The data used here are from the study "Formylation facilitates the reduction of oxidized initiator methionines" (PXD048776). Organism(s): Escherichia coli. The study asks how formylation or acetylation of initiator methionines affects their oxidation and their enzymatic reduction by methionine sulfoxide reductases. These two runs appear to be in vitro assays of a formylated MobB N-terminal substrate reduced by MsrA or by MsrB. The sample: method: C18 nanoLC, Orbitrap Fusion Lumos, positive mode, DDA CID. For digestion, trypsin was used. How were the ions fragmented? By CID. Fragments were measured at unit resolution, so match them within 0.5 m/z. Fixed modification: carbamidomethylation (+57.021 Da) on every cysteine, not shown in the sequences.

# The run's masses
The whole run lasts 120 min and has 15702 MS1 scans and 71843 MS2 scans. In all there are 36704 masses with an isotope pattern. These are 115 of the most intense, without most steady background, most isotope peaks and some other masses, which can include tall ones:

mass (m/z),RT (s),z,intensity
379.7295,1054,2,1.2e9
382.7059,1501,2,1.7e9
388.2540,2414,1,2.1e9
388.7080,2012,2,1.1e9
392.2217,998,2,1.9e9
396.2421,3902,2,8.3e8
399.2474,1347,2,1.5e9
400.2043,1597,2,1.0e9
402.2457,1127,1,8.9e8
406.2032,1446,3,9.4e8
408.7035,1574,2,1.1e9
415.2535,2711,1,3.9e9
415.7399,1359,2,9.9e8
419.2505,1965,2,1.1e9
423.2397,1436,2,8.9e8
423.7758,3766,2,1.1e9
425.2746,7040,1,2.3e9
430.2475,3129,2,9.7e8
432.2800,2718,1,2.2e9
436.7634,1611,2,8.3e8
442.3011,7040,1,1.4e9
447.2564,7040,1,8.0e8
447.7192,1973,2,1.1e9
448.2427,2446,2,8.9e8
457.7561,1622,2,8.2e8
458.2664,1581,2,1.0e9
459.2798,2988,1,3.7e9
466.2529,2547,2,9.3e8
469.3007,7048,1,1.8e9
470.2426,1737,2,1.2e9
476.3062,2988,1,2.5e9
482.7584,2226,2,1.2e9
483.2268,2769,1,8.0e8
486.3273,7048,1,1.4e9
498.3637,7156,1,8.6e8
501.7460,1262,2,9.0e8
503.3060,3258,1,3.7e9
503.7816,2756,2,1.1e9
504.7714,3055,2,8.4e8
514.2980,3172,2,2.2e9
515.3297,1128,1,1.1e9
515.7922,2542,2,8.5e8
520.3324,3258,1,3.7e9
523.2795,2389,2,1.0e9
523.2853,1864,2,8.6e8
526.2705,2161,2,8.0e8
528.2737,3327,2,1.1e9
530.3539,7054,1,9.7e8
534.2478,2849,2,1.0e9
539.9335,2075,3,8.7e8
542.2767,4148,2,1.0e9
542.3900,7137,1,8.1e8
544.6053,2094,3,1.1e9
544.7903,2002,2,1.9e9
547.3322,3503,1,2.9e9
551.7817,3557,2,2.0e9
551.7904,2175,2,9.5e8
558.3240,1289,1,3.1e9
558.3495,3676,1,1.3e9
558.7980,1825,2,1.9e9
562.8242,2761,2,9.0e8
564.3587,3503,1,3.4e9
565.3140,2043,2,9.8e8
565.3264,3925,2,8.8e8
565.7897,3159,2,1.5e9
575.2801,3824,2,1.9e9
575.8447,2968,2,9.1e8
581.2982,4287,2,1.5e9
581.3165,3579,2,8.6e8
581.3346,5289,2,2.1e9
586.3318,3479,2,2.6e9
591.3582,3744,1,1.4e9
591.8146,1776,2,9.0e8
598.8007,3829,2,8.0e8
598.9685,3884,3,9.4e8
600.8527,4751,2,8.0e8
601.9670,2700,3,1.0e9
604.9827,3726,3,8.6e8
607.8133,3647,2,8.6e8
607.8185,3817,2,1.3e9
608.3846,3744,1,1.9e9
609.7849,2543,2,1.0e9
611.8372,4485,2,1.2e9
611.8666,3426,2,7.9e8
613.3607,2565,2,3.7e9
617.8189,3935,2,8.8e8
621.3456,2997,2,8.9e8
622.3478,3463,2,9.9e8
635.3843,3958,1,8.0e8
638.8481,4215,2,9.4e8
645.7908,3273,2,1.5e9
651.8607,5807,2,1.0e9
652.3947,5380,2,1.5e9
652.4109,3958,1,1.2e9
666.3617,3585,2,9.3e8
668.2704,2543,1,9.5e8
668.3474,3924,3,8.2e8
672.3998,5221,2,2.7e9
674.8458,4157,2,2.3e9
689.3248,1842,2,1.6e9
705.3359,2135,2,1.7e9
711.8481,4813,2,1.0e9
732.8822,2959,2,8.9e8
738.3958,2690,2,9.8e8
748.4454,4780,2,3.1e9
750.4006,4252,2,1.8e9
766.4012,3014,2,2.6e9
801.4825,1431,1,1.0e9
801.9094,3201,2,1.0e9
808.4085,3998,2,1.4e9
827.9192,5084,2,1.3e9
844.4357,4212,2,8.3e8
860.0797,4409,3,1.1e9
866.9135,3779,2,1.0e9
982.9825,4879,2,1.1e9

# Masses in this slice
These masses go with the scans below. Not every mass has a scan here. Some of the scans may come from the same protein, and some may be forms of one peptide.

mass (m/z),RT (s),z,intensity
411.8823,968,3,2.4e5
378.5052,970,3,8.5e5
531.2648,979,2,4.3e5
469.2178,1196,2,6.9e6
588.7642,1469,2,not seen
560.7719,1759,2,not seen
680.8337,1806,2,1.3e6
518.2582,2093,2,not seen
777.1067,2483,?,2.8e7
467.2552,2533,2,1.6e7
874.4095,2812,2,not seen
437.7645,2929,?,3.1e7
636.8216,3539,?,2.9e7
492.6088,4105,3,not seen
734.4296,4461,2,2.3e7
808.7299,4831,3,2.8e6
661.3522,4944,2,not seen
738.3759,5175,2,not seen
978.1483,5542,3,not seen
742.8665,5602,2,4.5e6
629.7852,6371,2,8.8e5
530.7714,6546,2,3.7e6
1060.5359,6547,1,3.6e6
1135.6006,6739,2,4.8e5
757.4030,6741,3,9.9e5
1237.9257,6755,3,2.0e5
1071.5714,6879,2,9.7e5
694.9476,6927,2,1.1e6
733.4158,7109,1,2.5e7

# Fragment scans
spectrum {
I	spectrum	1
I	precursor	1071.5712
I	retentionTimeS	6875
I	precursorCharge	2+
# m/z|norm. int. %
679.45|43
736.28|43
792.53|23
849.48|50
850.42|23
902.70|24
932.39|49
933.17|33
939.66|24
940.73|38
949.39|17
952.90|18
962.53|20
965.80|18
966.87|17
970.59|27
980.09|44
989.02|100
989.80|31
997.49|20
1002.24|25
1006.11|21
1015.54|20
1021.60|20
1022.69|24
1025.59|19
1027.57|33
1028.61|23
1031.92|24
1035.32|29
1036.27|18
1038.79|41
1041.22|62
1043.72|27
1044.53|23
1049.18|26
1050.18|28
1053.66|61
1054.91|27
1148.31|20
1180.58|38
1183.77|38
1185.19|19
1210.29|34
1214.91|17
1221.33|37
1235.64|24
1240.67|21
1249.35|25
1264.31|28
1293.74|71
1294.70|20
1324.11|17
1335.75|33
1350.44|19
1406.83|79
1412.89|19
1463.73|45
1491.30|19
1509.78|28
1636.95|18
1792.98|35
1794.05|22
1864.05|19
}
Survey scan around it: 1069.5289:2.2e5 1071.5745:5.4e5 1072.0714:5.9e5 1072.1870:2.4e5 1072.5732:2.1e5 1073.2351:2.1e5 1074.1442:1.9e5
Peptide call: GQVPALLLDDGTLLTEGVAIM[Oxidation]
Match probability: 99%
Competing matches: n/a
Source protein: Glutathione S-transferase GstA (gstA, P0A9D3)
Peaks accounted for: 679.45 -> b7, 736.28 -> y7, 792.53 -> b8, 849.48 -> y8, 850.42 -> y8 M+1, 962.53 -> y9, 1022.69 -> b10, 1180.58 -> b12, 1235.64 -> y12, 1293.74 -> b13, 1294.70 -> b13 M+1, 1406.83 -> b14, 1463.73 -> y14, 1636.95 -> b16, 1792.98 -> b18, 1794.05 -> b18 M+1, 1864.05 -> b19

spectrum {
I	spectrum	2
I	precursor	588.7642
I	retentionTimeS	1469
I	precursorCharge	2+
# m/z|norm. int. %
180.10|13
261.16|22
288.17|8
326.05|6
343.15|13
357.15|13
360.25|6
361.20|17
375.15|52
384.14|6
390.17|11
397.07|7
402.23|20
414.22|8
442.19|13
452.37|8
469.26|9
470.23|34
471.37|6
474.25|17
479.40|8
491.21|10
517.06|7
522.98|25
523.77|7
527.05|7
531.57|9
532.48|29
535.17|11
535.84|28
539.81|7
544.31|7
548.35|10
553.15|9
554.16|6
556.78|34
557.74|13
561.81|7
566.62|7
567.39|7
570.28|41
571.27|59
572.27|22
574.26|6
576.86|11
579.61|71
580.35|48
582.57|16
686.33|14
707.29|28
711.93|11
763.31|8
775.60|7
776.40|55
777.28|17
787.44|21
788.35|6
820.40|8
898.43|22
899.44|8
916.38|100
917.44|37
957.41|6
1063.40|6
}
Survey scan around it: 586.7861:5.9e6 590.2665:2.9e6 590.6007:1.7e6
Peptide call: IM[Oxidation]ETTDLHSN
Match probability: 99%
Competing matches: n/a
Source protein: 2',3'-cyclic-nucleotide 2'-phosphodiesterase/3'-nucleotidase (cpdB, P08331)
Peaks accounted for: 261.16 -> b2, 357.15 -> y3, 390.17 -> b3, 470.23 -> y4, 471.37 -> y4 M+1, 491.21 -> b4, 532.48 -> y9++, 574.26 -> b5-H2O, 579.61 -> p-H2O++, 686.33 -> y6, 707.29 -> b6, 787.44 -> y7, 788.35 -> y7 M+1, 820.40 -> b7, 898.43 -> y8-H2O, 916.38 -> y8, 917.44 -> y8 M+1, 957.41 -> b8, 1063.40 -> y9

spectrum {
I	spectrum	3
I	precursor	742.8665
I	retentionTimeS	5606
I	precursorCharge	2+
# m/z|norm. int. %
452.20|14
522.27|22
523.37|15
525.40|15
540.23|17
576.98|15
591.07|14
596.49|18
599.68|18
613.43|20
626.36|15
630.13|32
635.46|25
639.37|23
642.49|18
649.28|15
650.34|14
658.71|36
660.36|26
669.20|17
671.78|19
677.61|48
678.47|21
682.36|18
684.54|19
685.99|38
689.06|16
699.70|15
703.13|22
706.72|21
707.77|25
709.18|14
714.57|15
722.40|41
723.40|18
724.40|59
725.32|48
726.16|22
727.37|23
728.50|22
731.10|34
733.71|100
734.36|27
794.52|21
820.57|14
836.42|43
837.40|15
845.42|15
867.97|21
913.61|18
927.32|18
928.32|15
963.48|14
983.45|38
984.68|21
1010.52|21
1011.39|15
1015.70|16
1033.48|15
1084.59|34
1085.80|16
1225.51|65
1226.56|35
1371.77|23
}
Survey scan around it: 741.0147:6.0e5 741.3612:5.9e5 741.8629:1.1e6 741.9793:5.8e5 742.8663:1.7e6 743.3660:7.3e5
Peptide call: IN[Deamidated]GDTFNSIFDIK
Match probability: 98%
Competing matches: n/a
Source protein: Type I restriction enzyme EcoKI endonuclease subunit (hsdR, P08956)
Peaks accounted for: 522.27 -> y4, 635.46 -> y5, 649.28 -> b6, 722.40 -> y6, 723.40 -> y6 M+1, 733.71 -> p-H2O++, 836.42 -> y7, 837.40 -> y7 M+1, 963.48 -> b9, 983.45 -> y8, 1084.59 -> y9, 1225.51 -> b11, 1226.56 -> b11 M+1, 1371.77 -> y12

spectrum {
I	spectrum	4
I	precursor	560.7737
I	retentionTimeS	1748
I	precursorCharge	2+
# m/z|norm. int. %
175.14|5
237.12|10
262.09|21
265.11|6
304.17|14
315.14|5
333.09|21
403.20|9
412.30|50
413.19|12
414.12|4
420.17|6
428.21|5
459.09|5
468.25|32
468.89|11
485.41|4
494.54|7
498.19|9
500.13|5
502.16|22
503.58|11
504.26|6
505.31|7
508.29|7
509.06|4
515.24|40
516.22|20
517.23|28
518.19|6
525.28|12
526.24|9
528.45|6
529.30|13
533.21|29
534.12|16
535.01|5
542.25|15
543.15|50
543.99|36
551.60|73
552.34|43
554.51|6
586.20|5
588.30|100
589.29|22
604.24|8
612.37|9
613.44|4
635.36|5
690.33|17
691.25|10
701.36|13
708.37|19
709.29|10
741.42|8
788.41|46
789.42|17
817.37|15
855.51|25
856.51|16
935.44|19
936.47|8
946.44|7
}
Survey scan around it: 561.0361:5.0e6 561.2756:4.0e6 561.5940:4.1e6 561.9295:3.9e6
Peptide call: NAM[Oxidation]SIANVER
Match probability: 99%
Competing matches: n/a
Source protein: Tellurite methyltransferase (tehB, P25397)
Peaks accounted for: 175.14 -> y1, 304.17 -> y2, 315.14 -> b3-H2O, 333.09 -> b3, 403.20 -> y3, 420.17 -> b4, 468.25 -> y8++, 500.13 -> y4-NH3, 505.31 -> a5, 515.24 -> b5-H2O, 517.23 -> y4, 518.19 -> y4 M+1, 533.21 -> b5, 551.60 -> p-H2O++, 586.20 -> b6-H2O, 588.30 -> y5, 589.29 -> y5 M+1, 604.24 -> b6, 690.33 -> a7, 701.36 -> y6, 788.41 -> y7, 789.42 -> y7 M+1, 817.37 -> b8, 935.44 -> y8, 936.47 -> y8 M+1, 946.44 -> b9

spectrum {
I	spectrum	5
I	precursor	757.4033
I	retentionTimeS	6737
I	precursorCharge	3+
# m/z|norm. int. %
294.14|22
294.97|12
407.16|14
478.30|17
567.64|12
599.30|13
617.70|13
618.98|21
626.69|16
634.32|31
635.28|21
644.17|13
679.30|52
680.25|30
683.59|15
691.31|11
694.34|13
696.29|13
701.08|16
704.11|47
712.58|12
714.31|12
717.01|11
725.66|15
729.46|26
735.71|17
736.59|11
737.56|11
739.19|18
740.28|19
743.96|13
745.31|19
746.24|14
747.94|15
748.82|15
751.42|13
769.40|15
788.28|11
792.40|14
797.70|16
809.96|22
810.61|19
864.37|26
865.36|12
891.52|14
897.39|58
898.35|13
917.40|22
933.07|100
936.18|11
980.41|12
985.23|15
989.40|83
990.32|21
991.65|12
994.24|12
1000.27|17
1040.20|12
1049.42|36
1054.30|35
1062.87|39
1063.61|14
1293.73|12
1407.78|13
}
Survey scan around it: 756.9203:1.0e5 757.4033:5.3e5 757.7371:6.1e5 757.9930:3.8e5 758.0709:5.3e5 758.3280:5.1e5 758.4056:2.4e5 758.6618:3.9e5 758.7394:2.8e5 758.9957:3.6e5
Against scan 1, the neutral mass is about 128.06 Da heavier. Shared peaks include that scan's b7, b8 and b13. Moved by the same mass: that scan's y7 to 864.37 (y8 here).
Peptide call: GQVPALLLDDGTLLTEGVAIM[Oxidation]Q
Match probability: 90%
Competing matches: n/a
Source protein: Glutathione S-transferase GstA (gstA, P0A9D3)
Peaks accounted for: 294.14 -> y2, 407.16 -> y3, 478.30 -> y4, 634.32 -> y6, 679.30 -> b7, 680.25 -> b7 M+1, 704.11 -> b14++, 745.31 -> y7-H2O, 751.42 -> p-H2O+++, 792.40 -> b8, 809.96 -> b16-H2O++, 864.37 -> y8, 865.36 -> y8 M+1, 897.39 -> b18++, 989.40 -> b20++, 1062.87 -> b21++, 1293.73 -> b13

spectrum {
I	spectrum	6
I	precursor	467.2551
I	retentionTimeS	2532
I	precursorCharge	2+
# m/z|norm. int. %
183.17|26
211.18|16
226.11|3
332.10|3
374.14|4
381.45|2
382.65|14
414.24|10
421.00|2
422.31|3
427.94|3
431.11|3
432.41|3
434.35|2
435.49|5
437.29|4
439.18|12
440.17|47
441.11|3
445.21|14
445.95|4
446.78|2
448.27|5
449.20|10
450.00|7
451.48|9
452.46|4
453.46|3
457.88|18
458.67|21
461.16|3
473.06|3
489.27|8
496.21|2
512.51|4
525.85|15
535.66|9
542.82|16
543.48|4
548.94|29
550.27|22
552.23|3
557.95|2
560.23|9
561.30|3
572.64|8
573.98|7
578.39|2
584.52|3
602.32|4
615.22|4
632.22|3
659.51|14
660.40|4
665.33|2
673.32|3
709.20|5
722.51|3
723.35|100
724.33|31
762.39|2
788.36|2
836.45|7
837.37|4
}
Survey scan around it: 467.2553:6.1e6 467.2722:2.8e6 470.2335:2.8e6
Peptide call: PIYDIANK
Match probability: 99%
Competing matches: n/a
Source protein: 2',3'-cyclic-nucleotide 2'-phosphodiesterase/3'-nucleotidase (cpdB, P08331)
Peaks accounted for: 183.17 -> a2, 211.18 -> b2, 332.10 -> y3, 374.14 -> b3, 445.21 -> y4, 489.27 -> b4, 560.23 -> y5, 561.30 -> y5 M+1, 602.32 -> b5, 673.32 -> b6, 723.35 -> y6, 724.33 -> y6 M+1, 836.45 -> y7, 837.37 -> y7 M+1

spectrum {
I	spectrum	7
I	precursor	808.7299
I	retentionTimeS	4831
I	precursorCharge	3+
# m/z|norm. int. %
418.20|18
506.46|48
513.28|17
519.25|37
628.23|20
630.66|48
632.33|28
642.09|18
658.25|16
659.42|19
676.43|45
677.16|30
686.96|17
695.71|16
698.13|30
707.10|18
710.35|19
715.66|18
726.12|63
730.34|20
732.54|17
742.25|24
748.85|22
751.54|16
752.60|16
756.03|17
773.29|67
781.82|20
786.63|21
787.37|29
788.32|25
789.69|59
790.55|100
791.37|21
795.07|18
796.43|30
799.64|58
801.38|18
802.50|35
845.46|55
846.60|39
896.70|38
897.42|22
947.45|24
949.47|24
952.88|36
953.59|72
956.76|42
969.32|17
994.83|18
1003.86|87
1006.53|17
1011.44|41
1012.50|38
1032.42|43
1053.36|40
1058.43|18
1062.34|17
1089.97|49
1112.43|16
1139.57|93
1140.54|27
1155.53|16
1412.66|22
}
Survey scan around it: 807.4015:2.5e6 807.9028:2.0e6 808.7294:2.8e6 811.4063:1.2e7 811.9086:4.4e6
Peptide call: NSVLVDNGDLIQGSPLADYM[Oxidation]SAK picked at isotope +1
Match probability: 90%
Competing matches: n/a
Source protein: 2',3'-cyclic-nucleotide 2'-phosphodiesterase/3'-nucleotidase (cpdB, P08331)
Peaks accounted for: 506.46 -> y9++, 513.28 -> b5, 628.23 -> b6, 707.10 -> b14++, 730.34 -> y6, 742.25 -> b7, 801.38 -> y7, 802.50 -> p-H2O+++, 897.42 -> b9-NH3 or y8-NH3, 1011.44 -> y9, 1062.34 -> y20++, 1155.53 -> y11, 1412.66 -> b14

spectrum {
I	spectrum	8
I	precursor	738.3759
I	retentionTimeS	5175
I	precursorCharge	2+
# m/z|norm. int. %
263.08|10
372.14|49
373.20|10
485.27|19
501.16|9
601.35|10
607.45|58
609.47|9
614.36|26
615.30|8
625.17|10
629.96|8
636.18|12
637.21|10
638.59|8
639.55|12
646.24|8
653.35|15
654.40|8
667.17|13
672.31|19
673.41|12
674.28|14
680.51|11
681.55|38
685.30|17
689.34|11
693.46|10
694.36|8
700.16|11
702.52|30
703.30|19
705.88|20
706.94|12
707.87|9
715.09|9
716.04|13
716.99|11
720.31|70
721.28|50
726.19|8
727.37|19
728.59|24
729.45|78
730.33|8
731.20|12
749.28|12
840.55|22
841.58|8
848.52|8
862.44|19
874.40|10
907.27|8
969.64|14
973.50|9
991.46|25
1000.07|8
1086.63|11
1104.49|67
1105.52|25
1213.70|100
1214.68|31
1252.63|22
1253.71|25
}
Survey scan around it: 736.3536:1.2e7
Peptide call: DM[Oxidation]PFELIEIPAGK
Match probability: 99%
Competing matches: n/a
Source protein: Ribosomal RNA large subunit methyltransferase H (rlmH, P0A8J0)
Peaks accounted for: 263.08 -> b2, 372.14 -> y4, 373.20 -> y4 M+1, 485.27 -> y5, 607.45 -> y11++, 614.36 -> y6, 615.30 -> y6 M+1, 636.18 -> b5, 727.37 -> y7, 729.45 -> p-H2O++, 749.28 -> b6, 840.55 -> y8, 841.58 -> y8 M+1, 862.44 -> b7, 969.64 -> y9, 973.50 -> b8-H2O, 991.46 -> b8, 1104.49 -> b9, 1105.52 -> b9 M+1, 1213.70 -> y11, 1214.68 -> y11 M+1

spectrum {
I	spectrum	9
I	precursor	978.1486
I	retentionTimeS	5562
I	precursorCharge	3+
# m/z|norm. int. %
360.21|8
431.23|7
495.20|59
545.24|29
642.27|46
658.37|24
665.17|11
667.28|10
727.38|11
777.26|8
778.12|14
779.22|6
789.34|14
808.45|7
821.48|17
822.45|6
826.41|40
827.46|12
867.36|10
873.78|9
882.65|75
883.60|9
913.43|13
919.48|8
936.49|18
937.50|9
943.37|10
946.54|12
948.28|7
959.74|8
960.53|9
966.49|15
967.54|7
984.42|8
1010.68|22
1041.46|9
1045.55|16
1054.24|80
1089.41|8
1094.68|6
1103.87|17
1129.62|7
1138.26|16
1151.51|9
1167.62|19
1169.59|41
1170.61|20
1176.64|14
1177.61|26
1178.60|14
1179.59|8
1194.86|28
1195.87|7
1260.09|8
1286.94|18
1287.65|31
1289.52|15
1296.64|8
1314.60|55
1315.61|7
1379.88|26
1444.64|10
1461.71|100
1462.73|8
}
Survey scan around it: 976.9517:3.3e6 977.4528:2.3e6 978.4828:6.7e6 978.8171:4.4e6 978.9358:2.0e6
Peptide call: LVEEGAQVSAGQPILEM[Oxidation]DLDYLNANAR
Match probability: 99%
Competing matches: n/a
Source protein: PTS system N-acetylglucosamine-specific EIICBA component (nagE, P09323)
Peaks accounted for: 360.21 -> y3, 431.23 -> y4, 545.24 -> y5, 658.37 -> y6, 727.38 -> b7, 777.26 -> y13++, 808.45 -> b8-H2O, 821.48 -> y7, 822.45 -> y7 M+1, 826.41 -> b8, 827.46 -> b8 M+1, 882.65 -> y15++, 913.43 -> b9, 919.48 -> y8-NH3, 936.49 -> y8, 937.50 -> y8 M+1, 946.54 -> y16++, 984.42 -> b10, 1010.68 -> y18++, 1041.46 -> b11, 1054.24 -> y19++, 1094.68 -> y20-H2O++, 1103.87 -> y20++, 1138.26 -> b21++, 1151.51 -> b12-H2O, 1167.62 -> y21++, 1169.59 -> b12, 1170.61 -> b12 M+1, 1379.88 -> b26++

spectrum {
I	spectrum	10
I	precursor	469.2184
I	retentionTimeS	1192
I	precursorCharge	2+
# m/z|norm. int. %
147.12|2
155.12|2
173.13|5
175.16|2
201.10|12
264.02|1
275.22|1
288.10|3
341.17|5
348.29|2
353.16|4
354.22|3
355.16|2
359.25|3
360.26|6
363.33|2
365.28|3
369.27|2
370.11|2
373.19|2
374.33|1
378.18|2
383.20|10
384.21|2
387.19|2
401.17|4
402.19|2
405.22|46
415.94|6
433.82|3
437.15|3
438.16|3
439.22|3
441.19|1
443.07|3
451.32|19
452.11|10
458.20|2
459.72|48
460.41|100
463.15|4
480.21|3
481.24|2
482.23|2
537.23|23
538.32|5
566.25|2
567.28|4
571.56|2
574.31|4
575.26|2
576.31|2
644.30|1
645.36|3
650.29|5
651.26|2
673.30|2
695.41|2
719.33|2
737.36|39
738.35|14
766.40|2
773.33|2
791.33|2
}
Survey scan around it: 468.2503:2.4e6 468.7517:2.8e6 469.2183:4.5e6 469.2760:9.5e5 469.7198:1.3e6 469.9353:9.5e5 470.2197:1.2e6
Peptide call: AESIGDAM[Oxidation]K
Match probability: 99%
Competing matches: n/a
Source protein: PTS system N-acetylglucosamine-specific EIICBA component (nagE, P09323)
Peaks accounted for: 147.12 -> y1, 173.13 -> a2, 201.10 -> b2, 288.10 -> b3, 365.28 -> y3, 373.19 -> a4, 383.20 -> b4-H2O, 384.21 -> b4-H2O M+1, 401.17 -> b4, 458.20 -> b5, 460.41 -> p-H2O++, 463.15 -> y4-NH3, 480.21 -> y4, 537.23 -> y5, 538.32 -> y5 M+1, 644.30 -> b7, 650.29 -> y6, 651.26 -> y6 M+1, 719.33 -> y7-H2O, 737.36 -> y7, 738.35 -> y7 M+1, 773.33 -> b8-H2O, 791.33 -> b8

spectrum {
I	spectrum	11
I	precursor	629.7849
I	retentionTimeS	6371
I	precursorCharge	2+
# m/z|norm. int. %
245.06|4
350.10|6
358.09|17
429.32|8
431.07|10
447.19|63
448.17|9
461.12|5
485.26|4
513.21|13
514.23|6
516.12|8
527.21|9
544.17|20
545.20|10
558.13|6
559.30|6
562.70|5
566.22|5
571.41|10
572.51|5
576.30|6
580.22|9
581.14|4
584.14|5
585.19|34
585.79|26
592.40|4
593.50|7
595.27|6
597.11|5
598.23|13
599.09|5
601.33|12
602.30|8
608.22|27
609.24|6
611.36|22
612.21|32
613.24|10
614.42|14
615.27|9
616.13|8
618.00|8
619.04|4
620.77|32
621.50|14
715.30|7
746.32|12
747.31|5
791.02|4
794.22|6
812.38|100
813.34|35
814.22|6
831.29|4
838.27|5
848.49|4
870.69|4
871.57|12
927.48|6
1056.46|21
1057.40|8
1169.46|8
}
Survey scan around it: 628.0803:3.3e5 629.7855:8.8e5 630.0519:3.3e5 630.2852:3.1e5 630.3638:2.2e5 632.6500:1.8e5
Peptide call: FSDYIWDELA
Match probability: 99%
Competing matches: n/a
Source protein: Type I restriction enzyme EcoKI endonuclease subunit (hsdR, P08956)
Peaks accounted for: 350.10 -> b3, 447.19 -> y4, 448.17 -> y4 M+1, 485.26 -> a4, 513.21 -> b4, 514.23 -> b4 M+1, 608.22 -> b5-H2O, 609.24 -> b5-H2O M+1, 620.77 -> p-H2O++, 746.32 -> y6, 747.31 -> y6 M+1, 812.38 -> b6, 813.34 -> b6 M+1, 927.48 -> b7, 1056.46 -> b8, 1057.40 -> b8 M+1, 1169.46 -> b9

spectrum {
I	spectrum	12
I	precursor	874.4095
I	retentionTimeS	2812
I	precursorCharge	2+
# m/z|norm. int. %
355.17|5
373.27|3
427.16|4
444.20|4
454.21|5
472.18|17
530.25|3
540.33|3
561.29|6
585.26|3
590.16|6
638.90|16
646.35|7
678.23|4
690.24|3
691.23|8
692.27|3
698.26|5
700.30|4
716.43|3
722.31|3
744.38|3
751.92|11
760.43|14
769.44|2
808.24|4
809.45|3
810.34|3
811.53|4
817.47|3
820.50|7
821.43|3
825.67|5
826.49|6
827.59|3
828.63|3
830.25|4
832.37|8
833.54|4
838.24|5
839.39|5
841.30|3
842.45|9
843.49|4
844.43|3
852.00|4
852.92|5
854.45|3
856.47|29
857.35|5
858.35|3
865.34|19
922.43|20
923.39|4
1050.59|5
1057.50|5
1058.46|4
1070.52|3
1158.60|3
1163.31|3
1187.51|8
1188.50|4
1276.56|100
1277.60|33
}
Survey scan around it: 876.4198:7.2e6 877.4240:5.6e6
Peptide call: VESGVPEQPFGSEETR
Match probability: 99%
Competing matches: n/a
Source protein: Inosine/xanthosine triphosphatase (yjjX, Q8XB14)
Peaks accounted for: 355.17 -> b4-H2O, 373.27 -> b4, 444.20 -> a5, 454.21 -> b5-H2O, 472.18 -> b5, 638.90 -> y11++, 678.23 -> y6, 698.26 -> b7, 760.43 -> y14++, 826.49 -> b8, 827.59 -> b8 M+1, 865.34 -> p-H2O++, 922.43 -> y8, 1050.59 -> y9, 1070.52 -> b10, 1276.56 -> y11, 1277.60 -> y11 M+1

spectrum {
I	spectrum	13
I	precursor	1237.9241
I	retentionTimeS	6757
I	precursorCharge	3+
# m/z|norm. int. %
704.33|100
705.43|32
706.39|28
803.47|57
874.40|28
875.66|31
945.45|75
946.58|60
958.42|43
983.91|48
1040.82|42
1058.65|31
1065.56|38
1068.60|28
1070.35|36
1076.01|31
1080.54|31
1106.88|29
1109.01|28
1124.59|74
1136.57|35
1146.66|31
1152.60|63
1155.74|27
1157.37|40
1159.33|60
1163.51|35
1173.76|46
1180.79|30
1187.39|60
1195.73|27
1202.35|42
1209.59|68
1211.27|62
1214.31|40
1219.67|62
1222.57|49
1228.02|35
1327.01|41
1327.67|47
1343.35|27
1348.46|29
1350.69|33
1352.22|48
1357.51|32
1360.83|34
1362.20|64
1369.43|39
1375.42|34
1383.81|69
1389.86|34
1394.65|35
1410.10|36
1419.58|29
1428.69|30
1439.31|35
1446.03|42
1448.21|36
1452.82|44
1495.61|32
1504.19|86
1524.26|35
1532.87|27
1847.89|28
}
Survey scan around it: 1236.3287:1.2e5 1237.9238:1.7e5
Peptide call: EDEIVTEEANSNTEEGLTQLATN[Deamidated]YIAAVGGTDNLK picked at isotope +1
Match probability: 30%
Competing matches: EDEIVTEEANSNTEEGLTQLATNYIAAVGGTDNLK picked at isotope +2 [15%]; EDEIVTEEANSNTEEGLTQ[Deamidated]LATNYIAAVGGTDNLK picked at isotope +1 [15%]; EDEIVTEEAN[Deamidated]SNTEEGLTQLATNYIAAVGGTDNLK picked at isotope +1 [15%]; none of these [25%]
Source protein: PTS system N-acetylglucosamine-specific EIICBA component (nagE, P09323), if the peptide is right
Peaks accounted for (top candidate): 704.33 -> y7, 705.43 -> y7 M+1, 803.47 -> y8, 874.40 -> y9, 875.66 -> y17++, 945.45 -> y10 or b8, 1058.65 -> y11, 1076.01 -> y21++, 1327.01 -> b24++, 1348.46 -> y26++, 1383.81 -> y27++ or b25++, 1419.58 -> b26++ or y14-H2O, 1448.21 -> y28++, 1504.19 -> b28++, 1532.87 -> b29++

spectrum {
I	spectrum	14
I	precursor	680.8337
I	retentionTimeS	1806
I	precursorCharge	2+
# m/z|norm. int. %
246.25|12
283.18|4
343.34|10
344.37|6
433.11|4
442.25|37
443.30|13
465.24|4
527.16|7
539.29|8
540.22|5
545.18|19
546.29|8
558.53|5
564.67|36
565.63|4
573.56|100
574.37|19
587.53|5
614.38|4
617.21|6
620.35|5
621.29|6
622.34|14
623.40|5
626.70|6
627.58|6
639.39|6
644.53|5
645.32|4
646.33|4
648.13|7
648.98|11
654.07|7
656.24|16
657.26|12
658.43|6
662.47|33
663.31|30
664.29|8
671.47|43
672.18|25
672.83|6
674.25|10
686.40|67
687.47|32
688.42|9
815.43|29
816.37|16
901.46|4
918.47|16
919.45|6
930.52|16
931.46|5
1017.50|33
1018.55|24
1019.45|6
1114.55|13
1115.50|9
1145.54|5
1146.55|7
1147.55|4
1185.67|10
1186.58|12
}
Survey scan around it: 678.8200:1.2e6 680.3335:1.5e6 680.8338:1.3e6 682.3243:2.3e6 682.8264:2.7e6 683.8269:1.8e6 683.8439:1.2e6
Peptide call: TLQSDEPM[Oxidation]PVAR picked at isotope +1
Match probability: 99%
Competing matches: n/a
Source protein: Type I restriction enzyme EcoKI endonuclease subunit (hsdR, P08956)
Peaks accounted for: 246.25 -> y2, 343.34 -> b3, 442.25 -> y4, 443.30 -> y4 M+1, 545.18 -> b5, 546.29 -> b5 M+1, 573.56 -> y10++, 646.33 -> a6, 656.24 -> b6-H2O, 671.47 -> p-H2O++, 672.18 -> p-NH3++, 674.25 -> b6, 686.40 -> y6, 687.47 -> y6 M+1, 815.43 -> y7, 816.37 -> y7 M+1, 901.46 -> b8-NH3, 918.47 -> b8, 919.45 -> b8 M+1, 930.52 -> y8, 931.46 -> y8 M+1, 1017.50 -> y9, 1018.55 -> y9 M+1, 1114.55 -> b10, 1115.50 -> b10 M+1, 1145.54 -> y10, 1185.67 -> b11

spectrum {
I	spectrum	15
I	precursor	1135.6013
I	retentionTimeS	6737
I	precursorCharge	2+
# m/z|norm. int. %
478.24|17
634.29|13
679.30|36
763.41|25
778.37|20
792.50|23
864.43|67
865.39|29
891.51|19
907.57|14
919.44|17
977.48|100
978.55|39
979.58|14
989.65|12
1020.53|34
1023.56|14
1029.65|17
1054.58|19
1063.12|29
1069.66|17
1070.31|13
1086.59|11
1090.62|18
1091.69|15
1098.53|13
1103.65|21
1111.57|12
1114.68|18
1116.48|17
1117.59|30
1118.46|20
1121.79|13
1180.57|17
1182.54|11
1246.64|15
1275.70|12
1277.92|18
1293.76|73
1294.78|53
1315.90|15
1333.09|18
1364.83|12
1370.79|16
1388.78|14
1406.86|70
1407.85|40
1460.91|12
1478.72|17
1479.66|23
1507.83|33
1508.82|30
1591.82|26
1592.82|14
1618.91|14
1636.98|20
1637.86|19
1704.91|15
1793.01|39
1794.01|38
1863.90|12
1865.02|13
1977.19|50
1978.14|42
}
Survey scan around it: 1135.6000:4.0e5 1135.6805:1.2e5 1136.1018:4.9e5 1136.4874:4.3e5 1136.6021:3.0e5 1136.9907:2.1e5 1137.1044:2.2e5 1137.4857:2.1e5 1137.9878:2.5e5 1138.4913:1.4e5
Same neutral mass as scan 5, in a different charge state and at about the same time. Recurring here: scan 5's b7, b8, b13, y4, y6 and y8.
Peptide call: GQVPALLLDDGTLLTEGVAIM[Oxidation]Q
Match probability: 99%
Competing matches: n/a
Source protein: Glutathione S-transferase GstA (gstA, P0A9D3)
Peaks accounted for: 478.24 -> y4, 634.29 -> y6, 679.30 -> b7, 763.41 -> y7, 792.50 -> b8, 864.43 -> y8, 865.39 -> y8 M+1, 907.57 -> b9, 977.48 -> y9, 978.55 -> y9 M+1, 1090.62 -> y10, 1091.69 -> y10 M+1, 1180.57 -> b12, 1275.70 -> b13-H2O, 1293.76 -> b13, 1294.78 -> b13 M+1, 1388.78 -> b14-H2O, 1406.86 -> b14, 1407.85 -> b14 M+1, 1478.72 -> y14, 1507.83 -> b15, 1508.82 -> b15 M+1, 1591.82 -> y15, 1592.82 -> y15 M+1, 1618.91 -> b16-H2O, 1636.98 -> b16, 1637.86 -> b16 M+1, 1704.91 -> y16, 1793.01 -> b18, 1794.01 -> b18 M+1, 1863.90 -> b19, 1865.02 -> b19 M+1, 1977.19 -> b20, 1978.14 -> b20 M+1

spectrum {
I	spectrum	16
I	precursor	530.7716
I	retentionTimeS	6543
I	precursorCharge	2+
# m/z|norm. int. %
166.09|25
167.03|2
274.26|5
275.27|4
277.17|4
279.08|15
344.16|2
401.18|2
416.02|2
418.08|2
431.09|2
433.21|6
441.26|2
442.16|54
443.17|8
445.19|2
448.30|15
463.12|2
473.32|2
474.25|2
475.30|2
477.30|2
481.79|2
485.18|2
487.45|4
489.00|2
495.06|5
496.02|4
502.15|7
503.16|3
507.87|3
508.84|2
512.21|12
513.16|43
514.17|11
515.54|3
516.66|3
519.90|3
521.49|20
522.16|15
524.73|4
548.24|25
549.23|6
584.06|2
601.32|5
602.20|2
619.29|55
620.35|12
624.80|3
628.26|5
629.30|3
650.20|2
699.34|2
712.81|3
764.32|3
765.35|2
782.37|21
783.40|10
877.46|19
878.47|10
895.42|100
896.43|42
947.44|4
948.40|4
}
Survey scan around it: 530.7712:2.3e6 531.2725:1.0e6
Peptide call: FTIADAYLF
Match probability: 99%
Competing matches: n/a
Source protein: Glutathione S-transferase GstA (gstA, P0A9D3)
Peaks accounted for: 166.09 -> y1, 279.08 -> y2, 344.16 -> b3-H2O, 433.21 -> b4, 442.16 -> y3, 443.17 -> y3 M+1, 513.16 -> y4, 514.17 -> y4 M+1, 521.49 -> p-H2O++, 548.24 -> b5, 549.23 -> b5 M+1, 601.32 -> b6-H2O, 602.20 -> b6-H2O M+1, 619.29 -> b6, 620.35 -> b6 M+1, 628.26 -> y5, 629.30 -> y5 M+1, 699.34 -> y6, 764.32 -> b7-H2O, 782.37 -> b7, 783.40 -> b7 M+1, 877.46 -> b8-H2O, 878.47 -> b8-H2O M+1, 895.42 -> b8, 896.43 -> b8 M+1

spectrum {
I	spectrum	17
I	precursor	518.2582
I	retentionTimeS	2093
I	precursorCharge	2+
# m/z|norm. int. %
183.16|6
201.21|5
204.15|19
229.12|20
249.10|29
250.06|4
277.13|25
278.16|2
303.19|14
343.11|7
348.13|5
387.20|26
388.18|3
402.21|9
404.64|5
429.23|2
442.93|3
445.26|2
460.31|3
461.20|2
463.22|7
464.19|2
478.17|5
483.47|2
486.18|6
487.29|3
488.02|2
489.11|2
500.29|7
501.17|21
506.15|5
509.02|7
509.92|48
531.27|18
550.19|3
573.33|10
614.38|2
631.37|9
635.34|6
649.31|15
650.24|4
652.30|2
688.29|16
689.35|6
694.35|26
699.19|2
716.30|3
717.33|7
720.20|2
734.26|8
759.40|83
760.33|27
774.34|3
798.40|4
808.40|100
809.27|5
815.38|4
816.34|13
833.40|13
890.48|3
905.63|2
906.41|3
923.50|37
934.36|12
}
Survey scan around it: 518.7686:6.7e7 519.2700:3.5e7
Peptide call: YLADSVPDR
Match probability: 99%
Competing matches: n/a
Source protein: Glutathione S-transferase GstA (gstA, P0A9D3)
Peaks accounted for: 249.10 -> a2, 277.13 -> b2, 348.13 -> b3, 387.20 -> y3, 388.18 -> y3 M+1, 445.26 -> b4-H2O, 463.22 -> b4, 464.19 -> b4 M+1, 486.18 -> y4, 550.19 -> b5, 573.33 -> y5, 631.37 -> b6-H2O, 649.31 -> b6, 650.24 -> b6 M+1, 688.29 -> y6, 689.35 -> y6 M+1, 759.40 -> y7, 760.33 -> y7 M+1, 833.40 -> a8

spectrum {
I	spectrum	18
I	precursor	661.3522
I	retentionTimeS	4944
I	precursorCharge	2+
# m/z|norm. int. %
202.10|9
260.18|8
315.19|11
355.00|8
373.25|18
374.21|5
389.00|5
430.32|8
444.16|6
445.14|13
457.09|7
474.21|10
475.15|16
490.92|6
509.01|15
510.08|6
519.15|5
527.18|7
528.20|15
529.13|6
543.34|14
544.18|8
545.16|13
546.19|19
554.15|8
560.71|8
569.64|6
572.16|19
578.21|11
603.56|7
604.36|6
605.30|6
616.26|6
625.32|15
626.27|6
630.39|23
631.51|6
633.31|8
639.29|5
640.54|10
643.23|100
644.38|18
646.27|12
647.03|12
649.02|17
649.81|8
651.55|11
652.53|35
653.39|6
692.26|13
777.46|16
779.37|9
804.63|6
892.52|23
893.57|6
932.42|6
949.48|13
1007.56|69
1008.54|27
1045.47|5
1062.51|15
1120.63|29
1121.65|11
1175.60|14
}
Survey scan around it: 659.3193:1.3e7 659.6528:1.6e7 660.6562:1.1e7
Peptide call: SNIDDFSGLIIK
Match probability: 99%
Competing matches: n/a
Source protein: PTS system N-acetylglucosamine-specific EIICBA component (nagE, P09323)
Peaks accounted for: 202.10 -> b2, 260.18 -> y2, 315.19 -> b3, 373.25 -> y3, 374.21 -> y3 M+1, 430.32 -> b4, 527.18 -> b5-H2O, 528.20 -> b5-NH3, 529.13 -> b5-NH3 M+1, 543.34 -> y5, 545.16 -> b5, 560.71 -> y10++, 630.39 -> y6, 631.51 -> y6 M+1, 652.53 -> p-H2O++, 692.26 -> b6, 777.46 -> y7, 779.37 -> b7, 892.52 -> y8, 893.57 -> y8 M+1, 932.42 -> b9-NH3, 949.48 -> b9, 1007.56 -> y9, 1008.54 -> y9 M+1, 1045.47 -> b10-NH3, 1062.51 -> b10, 1120.63 -> y10, 1121.65 -> y10 M+1, 1175.60 -> b11

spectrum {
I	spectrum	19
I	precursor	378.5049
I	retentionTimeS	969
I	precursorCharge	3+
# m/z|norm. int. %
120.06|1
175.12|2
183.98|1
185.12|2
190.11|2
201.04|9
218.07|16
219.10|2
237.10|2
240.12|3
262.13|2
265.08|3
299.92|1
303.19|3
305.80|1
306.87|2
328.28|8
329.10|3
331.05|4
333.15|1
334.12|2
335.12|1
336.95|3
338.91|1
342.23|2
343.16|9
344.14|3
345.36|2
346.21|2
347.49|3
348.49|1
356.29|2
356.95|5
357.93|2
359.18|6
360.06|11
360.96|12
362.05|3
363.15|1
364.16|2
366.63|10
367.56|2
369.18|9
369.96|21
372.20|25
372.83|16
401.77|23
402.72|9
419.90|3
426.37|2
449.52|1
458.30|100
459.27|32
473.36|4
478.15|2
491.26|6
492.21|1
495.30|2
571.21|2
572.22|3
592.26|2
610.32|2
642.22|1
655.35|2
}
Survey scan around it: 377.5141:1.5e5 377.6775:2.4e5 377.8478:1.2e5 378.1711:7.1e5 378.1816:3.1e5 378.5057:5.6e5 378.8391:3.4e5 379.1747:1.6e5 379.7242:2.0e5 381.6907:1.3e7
Peptide call: none found

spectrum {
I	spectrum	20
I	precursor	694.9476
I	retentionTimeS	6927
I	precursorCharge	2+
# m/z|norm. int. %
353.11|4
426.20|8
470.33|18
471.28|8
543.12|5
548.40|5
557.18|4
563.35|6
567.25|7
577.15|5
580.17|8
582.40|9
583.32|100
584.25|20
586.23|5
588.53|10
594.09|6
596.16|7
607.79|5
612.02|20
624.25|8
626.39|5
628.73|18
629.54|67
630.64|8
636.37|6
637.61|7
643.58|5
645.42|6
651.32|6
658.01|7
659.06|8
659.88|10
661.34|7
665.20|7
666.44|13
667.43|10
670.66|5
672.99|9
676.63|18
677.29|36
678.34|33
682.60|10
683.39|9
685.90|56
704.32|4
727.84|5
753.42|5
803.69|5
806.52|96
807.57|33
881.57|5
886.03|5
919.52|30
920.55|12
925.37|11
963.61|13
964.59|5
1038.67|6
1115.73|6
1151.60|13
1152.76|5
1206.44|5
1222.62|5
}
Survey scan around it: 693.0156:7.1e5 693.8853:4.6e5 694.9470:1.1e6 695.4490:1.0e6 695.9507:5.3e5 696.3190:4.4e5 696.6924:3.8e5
Peptide call: ALQLPIAVLPVAAL
Match probability: 80%
Competing matches: none of these [20%]
Source protein: PTS system N-acetylglucosamine-specific EIICBA component (nagE, P09323), if the peptide is right
Peaks accounted for: 426.20 -> b4, 470.33 -> y5, 583.32 -> y6, 584.25 -> y6 M+1, 636.37 -> b6, 682.60 -> y7, 685.90 -> p-H2O++, 753.42 -> y8, 806.52 -> b8, 807.57 -> b8 M+1, 919.52 -> b9, 920.55 -> b9 M+1, 963.61 -> y10, 964.59 -> y10 M+1, 1115.73 -> b11

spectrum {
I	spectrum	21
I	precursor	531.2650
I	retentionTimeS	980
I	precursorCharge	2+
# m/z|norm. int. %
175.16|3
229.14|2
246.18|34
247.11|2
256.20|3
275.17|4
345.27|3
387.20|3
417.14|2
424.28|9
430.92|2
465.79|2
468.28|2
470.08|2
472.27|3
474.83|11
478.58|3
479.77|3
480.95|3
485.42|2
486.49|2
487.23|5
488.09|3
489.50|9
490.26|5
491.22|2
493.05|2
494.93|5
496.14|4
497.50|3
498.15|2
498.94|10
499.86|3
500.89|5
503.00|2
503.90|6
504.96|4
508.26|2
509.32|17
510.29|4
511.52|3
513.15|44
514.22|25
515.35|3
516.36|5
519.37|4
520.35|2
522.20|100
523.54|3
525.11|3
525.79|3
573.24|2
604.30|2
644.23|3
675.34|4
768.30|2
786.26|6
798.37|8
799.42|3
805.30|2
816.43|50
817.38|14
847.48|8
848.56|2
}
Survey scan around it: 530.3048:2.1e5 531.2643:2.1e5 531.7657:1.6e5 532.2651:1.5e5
Peptide call: ITGDADKDAR
Match probability: 99%
Competing matches: n/a
Source protein: Type I restriction enzyme EcoKI endonuclease subunit (hsdR, P08956)
Peaks accounted for: 175.16 -> y1, 229.14 -> y2-NH3, 246.18 -> y2, 387.20 -> b4, 424.28 -> y8++, 472.27 -> y4-NH3, 474.83 -> y9++, 489.50 -> y4, 522.20 -> p-H2O++, 573.24 -> b6, 604.30 -> y5, 675.34 -> y6, 798.37 -> b8-H2O, 816.43 -> b8, 817.38 -> b8 M+1, 847.48 -> y8, 848.56 -> y8 M+1

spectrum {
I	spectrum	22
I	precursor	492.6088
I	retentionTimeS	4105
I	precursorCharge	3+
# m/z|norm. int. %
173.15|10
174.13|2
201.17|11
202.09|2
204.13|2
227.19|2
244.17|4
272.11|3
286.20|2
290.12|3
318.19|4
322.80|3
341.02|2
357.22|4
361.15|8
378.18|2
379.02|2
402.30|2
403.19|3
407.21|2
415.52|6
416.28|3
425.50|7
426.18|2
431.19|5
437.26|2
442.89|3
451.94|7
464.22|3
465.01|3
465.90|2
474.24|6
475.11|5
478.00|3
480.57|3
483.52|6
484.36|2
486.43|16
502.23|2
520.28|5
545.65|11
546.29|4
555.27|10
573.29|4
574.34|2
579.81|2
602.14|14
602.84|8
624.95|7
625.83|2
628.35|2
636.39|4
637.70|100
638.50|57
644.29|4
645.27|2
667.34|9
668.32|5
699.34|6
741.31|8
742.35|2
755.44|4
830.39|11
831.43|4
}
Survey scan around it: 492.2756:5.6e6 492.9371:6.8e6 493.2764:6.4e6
Peptide call: no reliable match

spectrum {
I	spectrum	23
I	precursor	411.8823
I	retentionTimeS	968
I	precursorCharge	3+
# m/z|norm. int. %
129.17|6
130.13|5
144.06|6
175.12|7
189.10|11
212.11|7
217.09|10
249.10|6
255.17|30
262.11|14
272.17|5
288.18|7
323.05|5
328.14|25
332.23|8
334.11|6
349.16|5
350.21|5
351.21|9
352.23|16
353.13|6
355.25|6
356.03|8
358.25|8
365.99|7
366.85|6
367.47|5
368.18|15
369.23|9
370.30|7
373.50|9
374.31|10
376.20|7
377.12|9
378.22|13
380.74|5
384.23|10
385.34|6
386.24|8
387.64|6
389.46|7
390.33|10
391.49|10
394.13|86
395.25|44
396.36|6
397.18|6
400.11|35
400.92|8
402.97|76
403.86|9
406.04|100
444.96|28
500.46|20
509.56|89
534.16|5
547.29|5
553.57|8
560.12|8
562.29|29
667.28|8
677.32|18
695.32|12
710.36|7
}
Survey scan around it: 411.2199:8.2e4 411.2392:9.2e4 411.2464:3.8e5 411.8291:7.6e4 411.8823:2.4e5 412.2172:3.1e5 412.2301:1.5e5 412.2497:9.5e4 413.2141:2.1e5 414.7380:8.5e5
Peptide call: DTEVVDKDGKK
Match probability: 95%
Competing matches: n/a
Source protein: 2',3'-cyclic-nucleotide 2'-phosphodiesterase/3'-nucleotidase (cpdB, P08331)
Peaks accounted for: 189.10 -> a2, 217.09 -> b2, 288.18 -> y5++, 328.14 -> b3-H2O, 332.23 -> y3, 394.13 -> b7++, 406.04 -> p-H2O+++, 444.96 -> y8++, 500.46 -> y9-H2O++, 509.56 -> y9++

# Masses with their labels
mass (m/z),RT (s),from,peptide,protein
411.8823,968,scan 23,DTEVVDKDGKK,cpdB
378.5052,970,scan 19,unassigned,-
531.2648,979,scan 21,ITGDADKDAR,hsdR
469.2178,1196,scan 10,AESIGDAM[Oxidation]K,nagE
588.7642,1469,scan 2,IM[Oxidation]ETTDLHSN,cpdB
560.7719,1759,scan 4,NAM[Oxidation]SIANVER,tehB
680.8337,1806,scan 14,TLQSDEPM[Oxidation]PVAR picked at isotope +1,hsdR
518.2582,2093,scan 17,YLADSVPDR,gstA
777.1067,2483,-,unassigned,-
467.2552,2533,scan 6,PIYDIANK,cpdB
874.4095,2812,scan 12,VESGVPEQPFGSEETR,yjjX
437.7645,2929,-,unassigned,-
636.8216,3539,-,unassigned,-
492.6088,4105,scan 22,unassigned,-
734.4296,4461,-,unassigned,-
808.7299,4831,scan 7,NSVLVDNGDLIQGSPLADYM[Oxidation]SAK picked at isotope +1,cpdB
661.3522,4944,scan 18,SNIDDFSGLIIK,nagE
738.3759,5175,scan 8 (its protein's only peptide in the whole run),DM[Oxidation]PFELIEIPAGK,rlmH (rests on one peptide)
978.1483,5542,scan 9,LVEEGAQVSAGQPILEM[Oxidation]DLDYLNANAR,nagE
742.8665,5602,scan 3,IN[Deamidated]GDTFNSIFDIK,hsdR
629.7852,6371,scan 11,FSDYIWDELA,hsdR
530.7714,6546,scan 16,FTIADAYLF,gstA
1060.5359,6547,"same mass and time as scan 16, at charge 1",FTIADAYLF,gstA
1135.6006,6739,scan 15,GQVPALLLDDGTLLTEGVAIM[Oxidation]Q,gstA
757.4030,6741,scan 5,GQVPALLLDDGTLLTEGVAIM[Oxidation]Q,gstA
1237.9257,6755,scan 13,EDEIVTEEANSNTEEGLTQLATN[Deamidated]YIAAVGGTDNLK picked at isotope +1 (only a guess),"nagE, if the peptide is right"
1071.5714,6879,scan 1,GQVPALLLDDGTLLTEGVAIM[Oxidation],gstA
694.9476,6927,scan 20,ALQLPIAVLPVAAL (uncertain),"nagE, if the peptide is right"
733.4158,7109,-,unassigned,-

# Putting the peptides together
- Scans 1, 5, 15, 16 and 17: 4 peptides of Glutathione S-transferase GstA (gstA, P0A9D3). These scans cover residues 50-80 and 151-159 of its 201 residues.
- Scans 2, 6, 7 and 23: 4 peptides of 2',3'-cyclic-nucleotide 2'-phosphodiesterase/3'-nucleotidase (cpdB, P08331). These scans cover residues 26-35, 68-90, 159-169 and 320-327 of its 647 residues.
- Scans 3, 11, 14 and 21: 4 peptides of Type I restriction enzyme EcoKI endonuclease subunit (hsdR, P08956). These scans cover residues 519-531, 556-567, 763-772 and 1161-1170 of its 1170 residues.
- Scans 9, 10 and 18: 3 peptides of PTS system N-acetylglucosamine-specific EIICBA component (nagE, P09323). These scans cover residues 455-463, 585-611 and 620-631 of its 648 residues. Scans 13 and 20 may belong here too.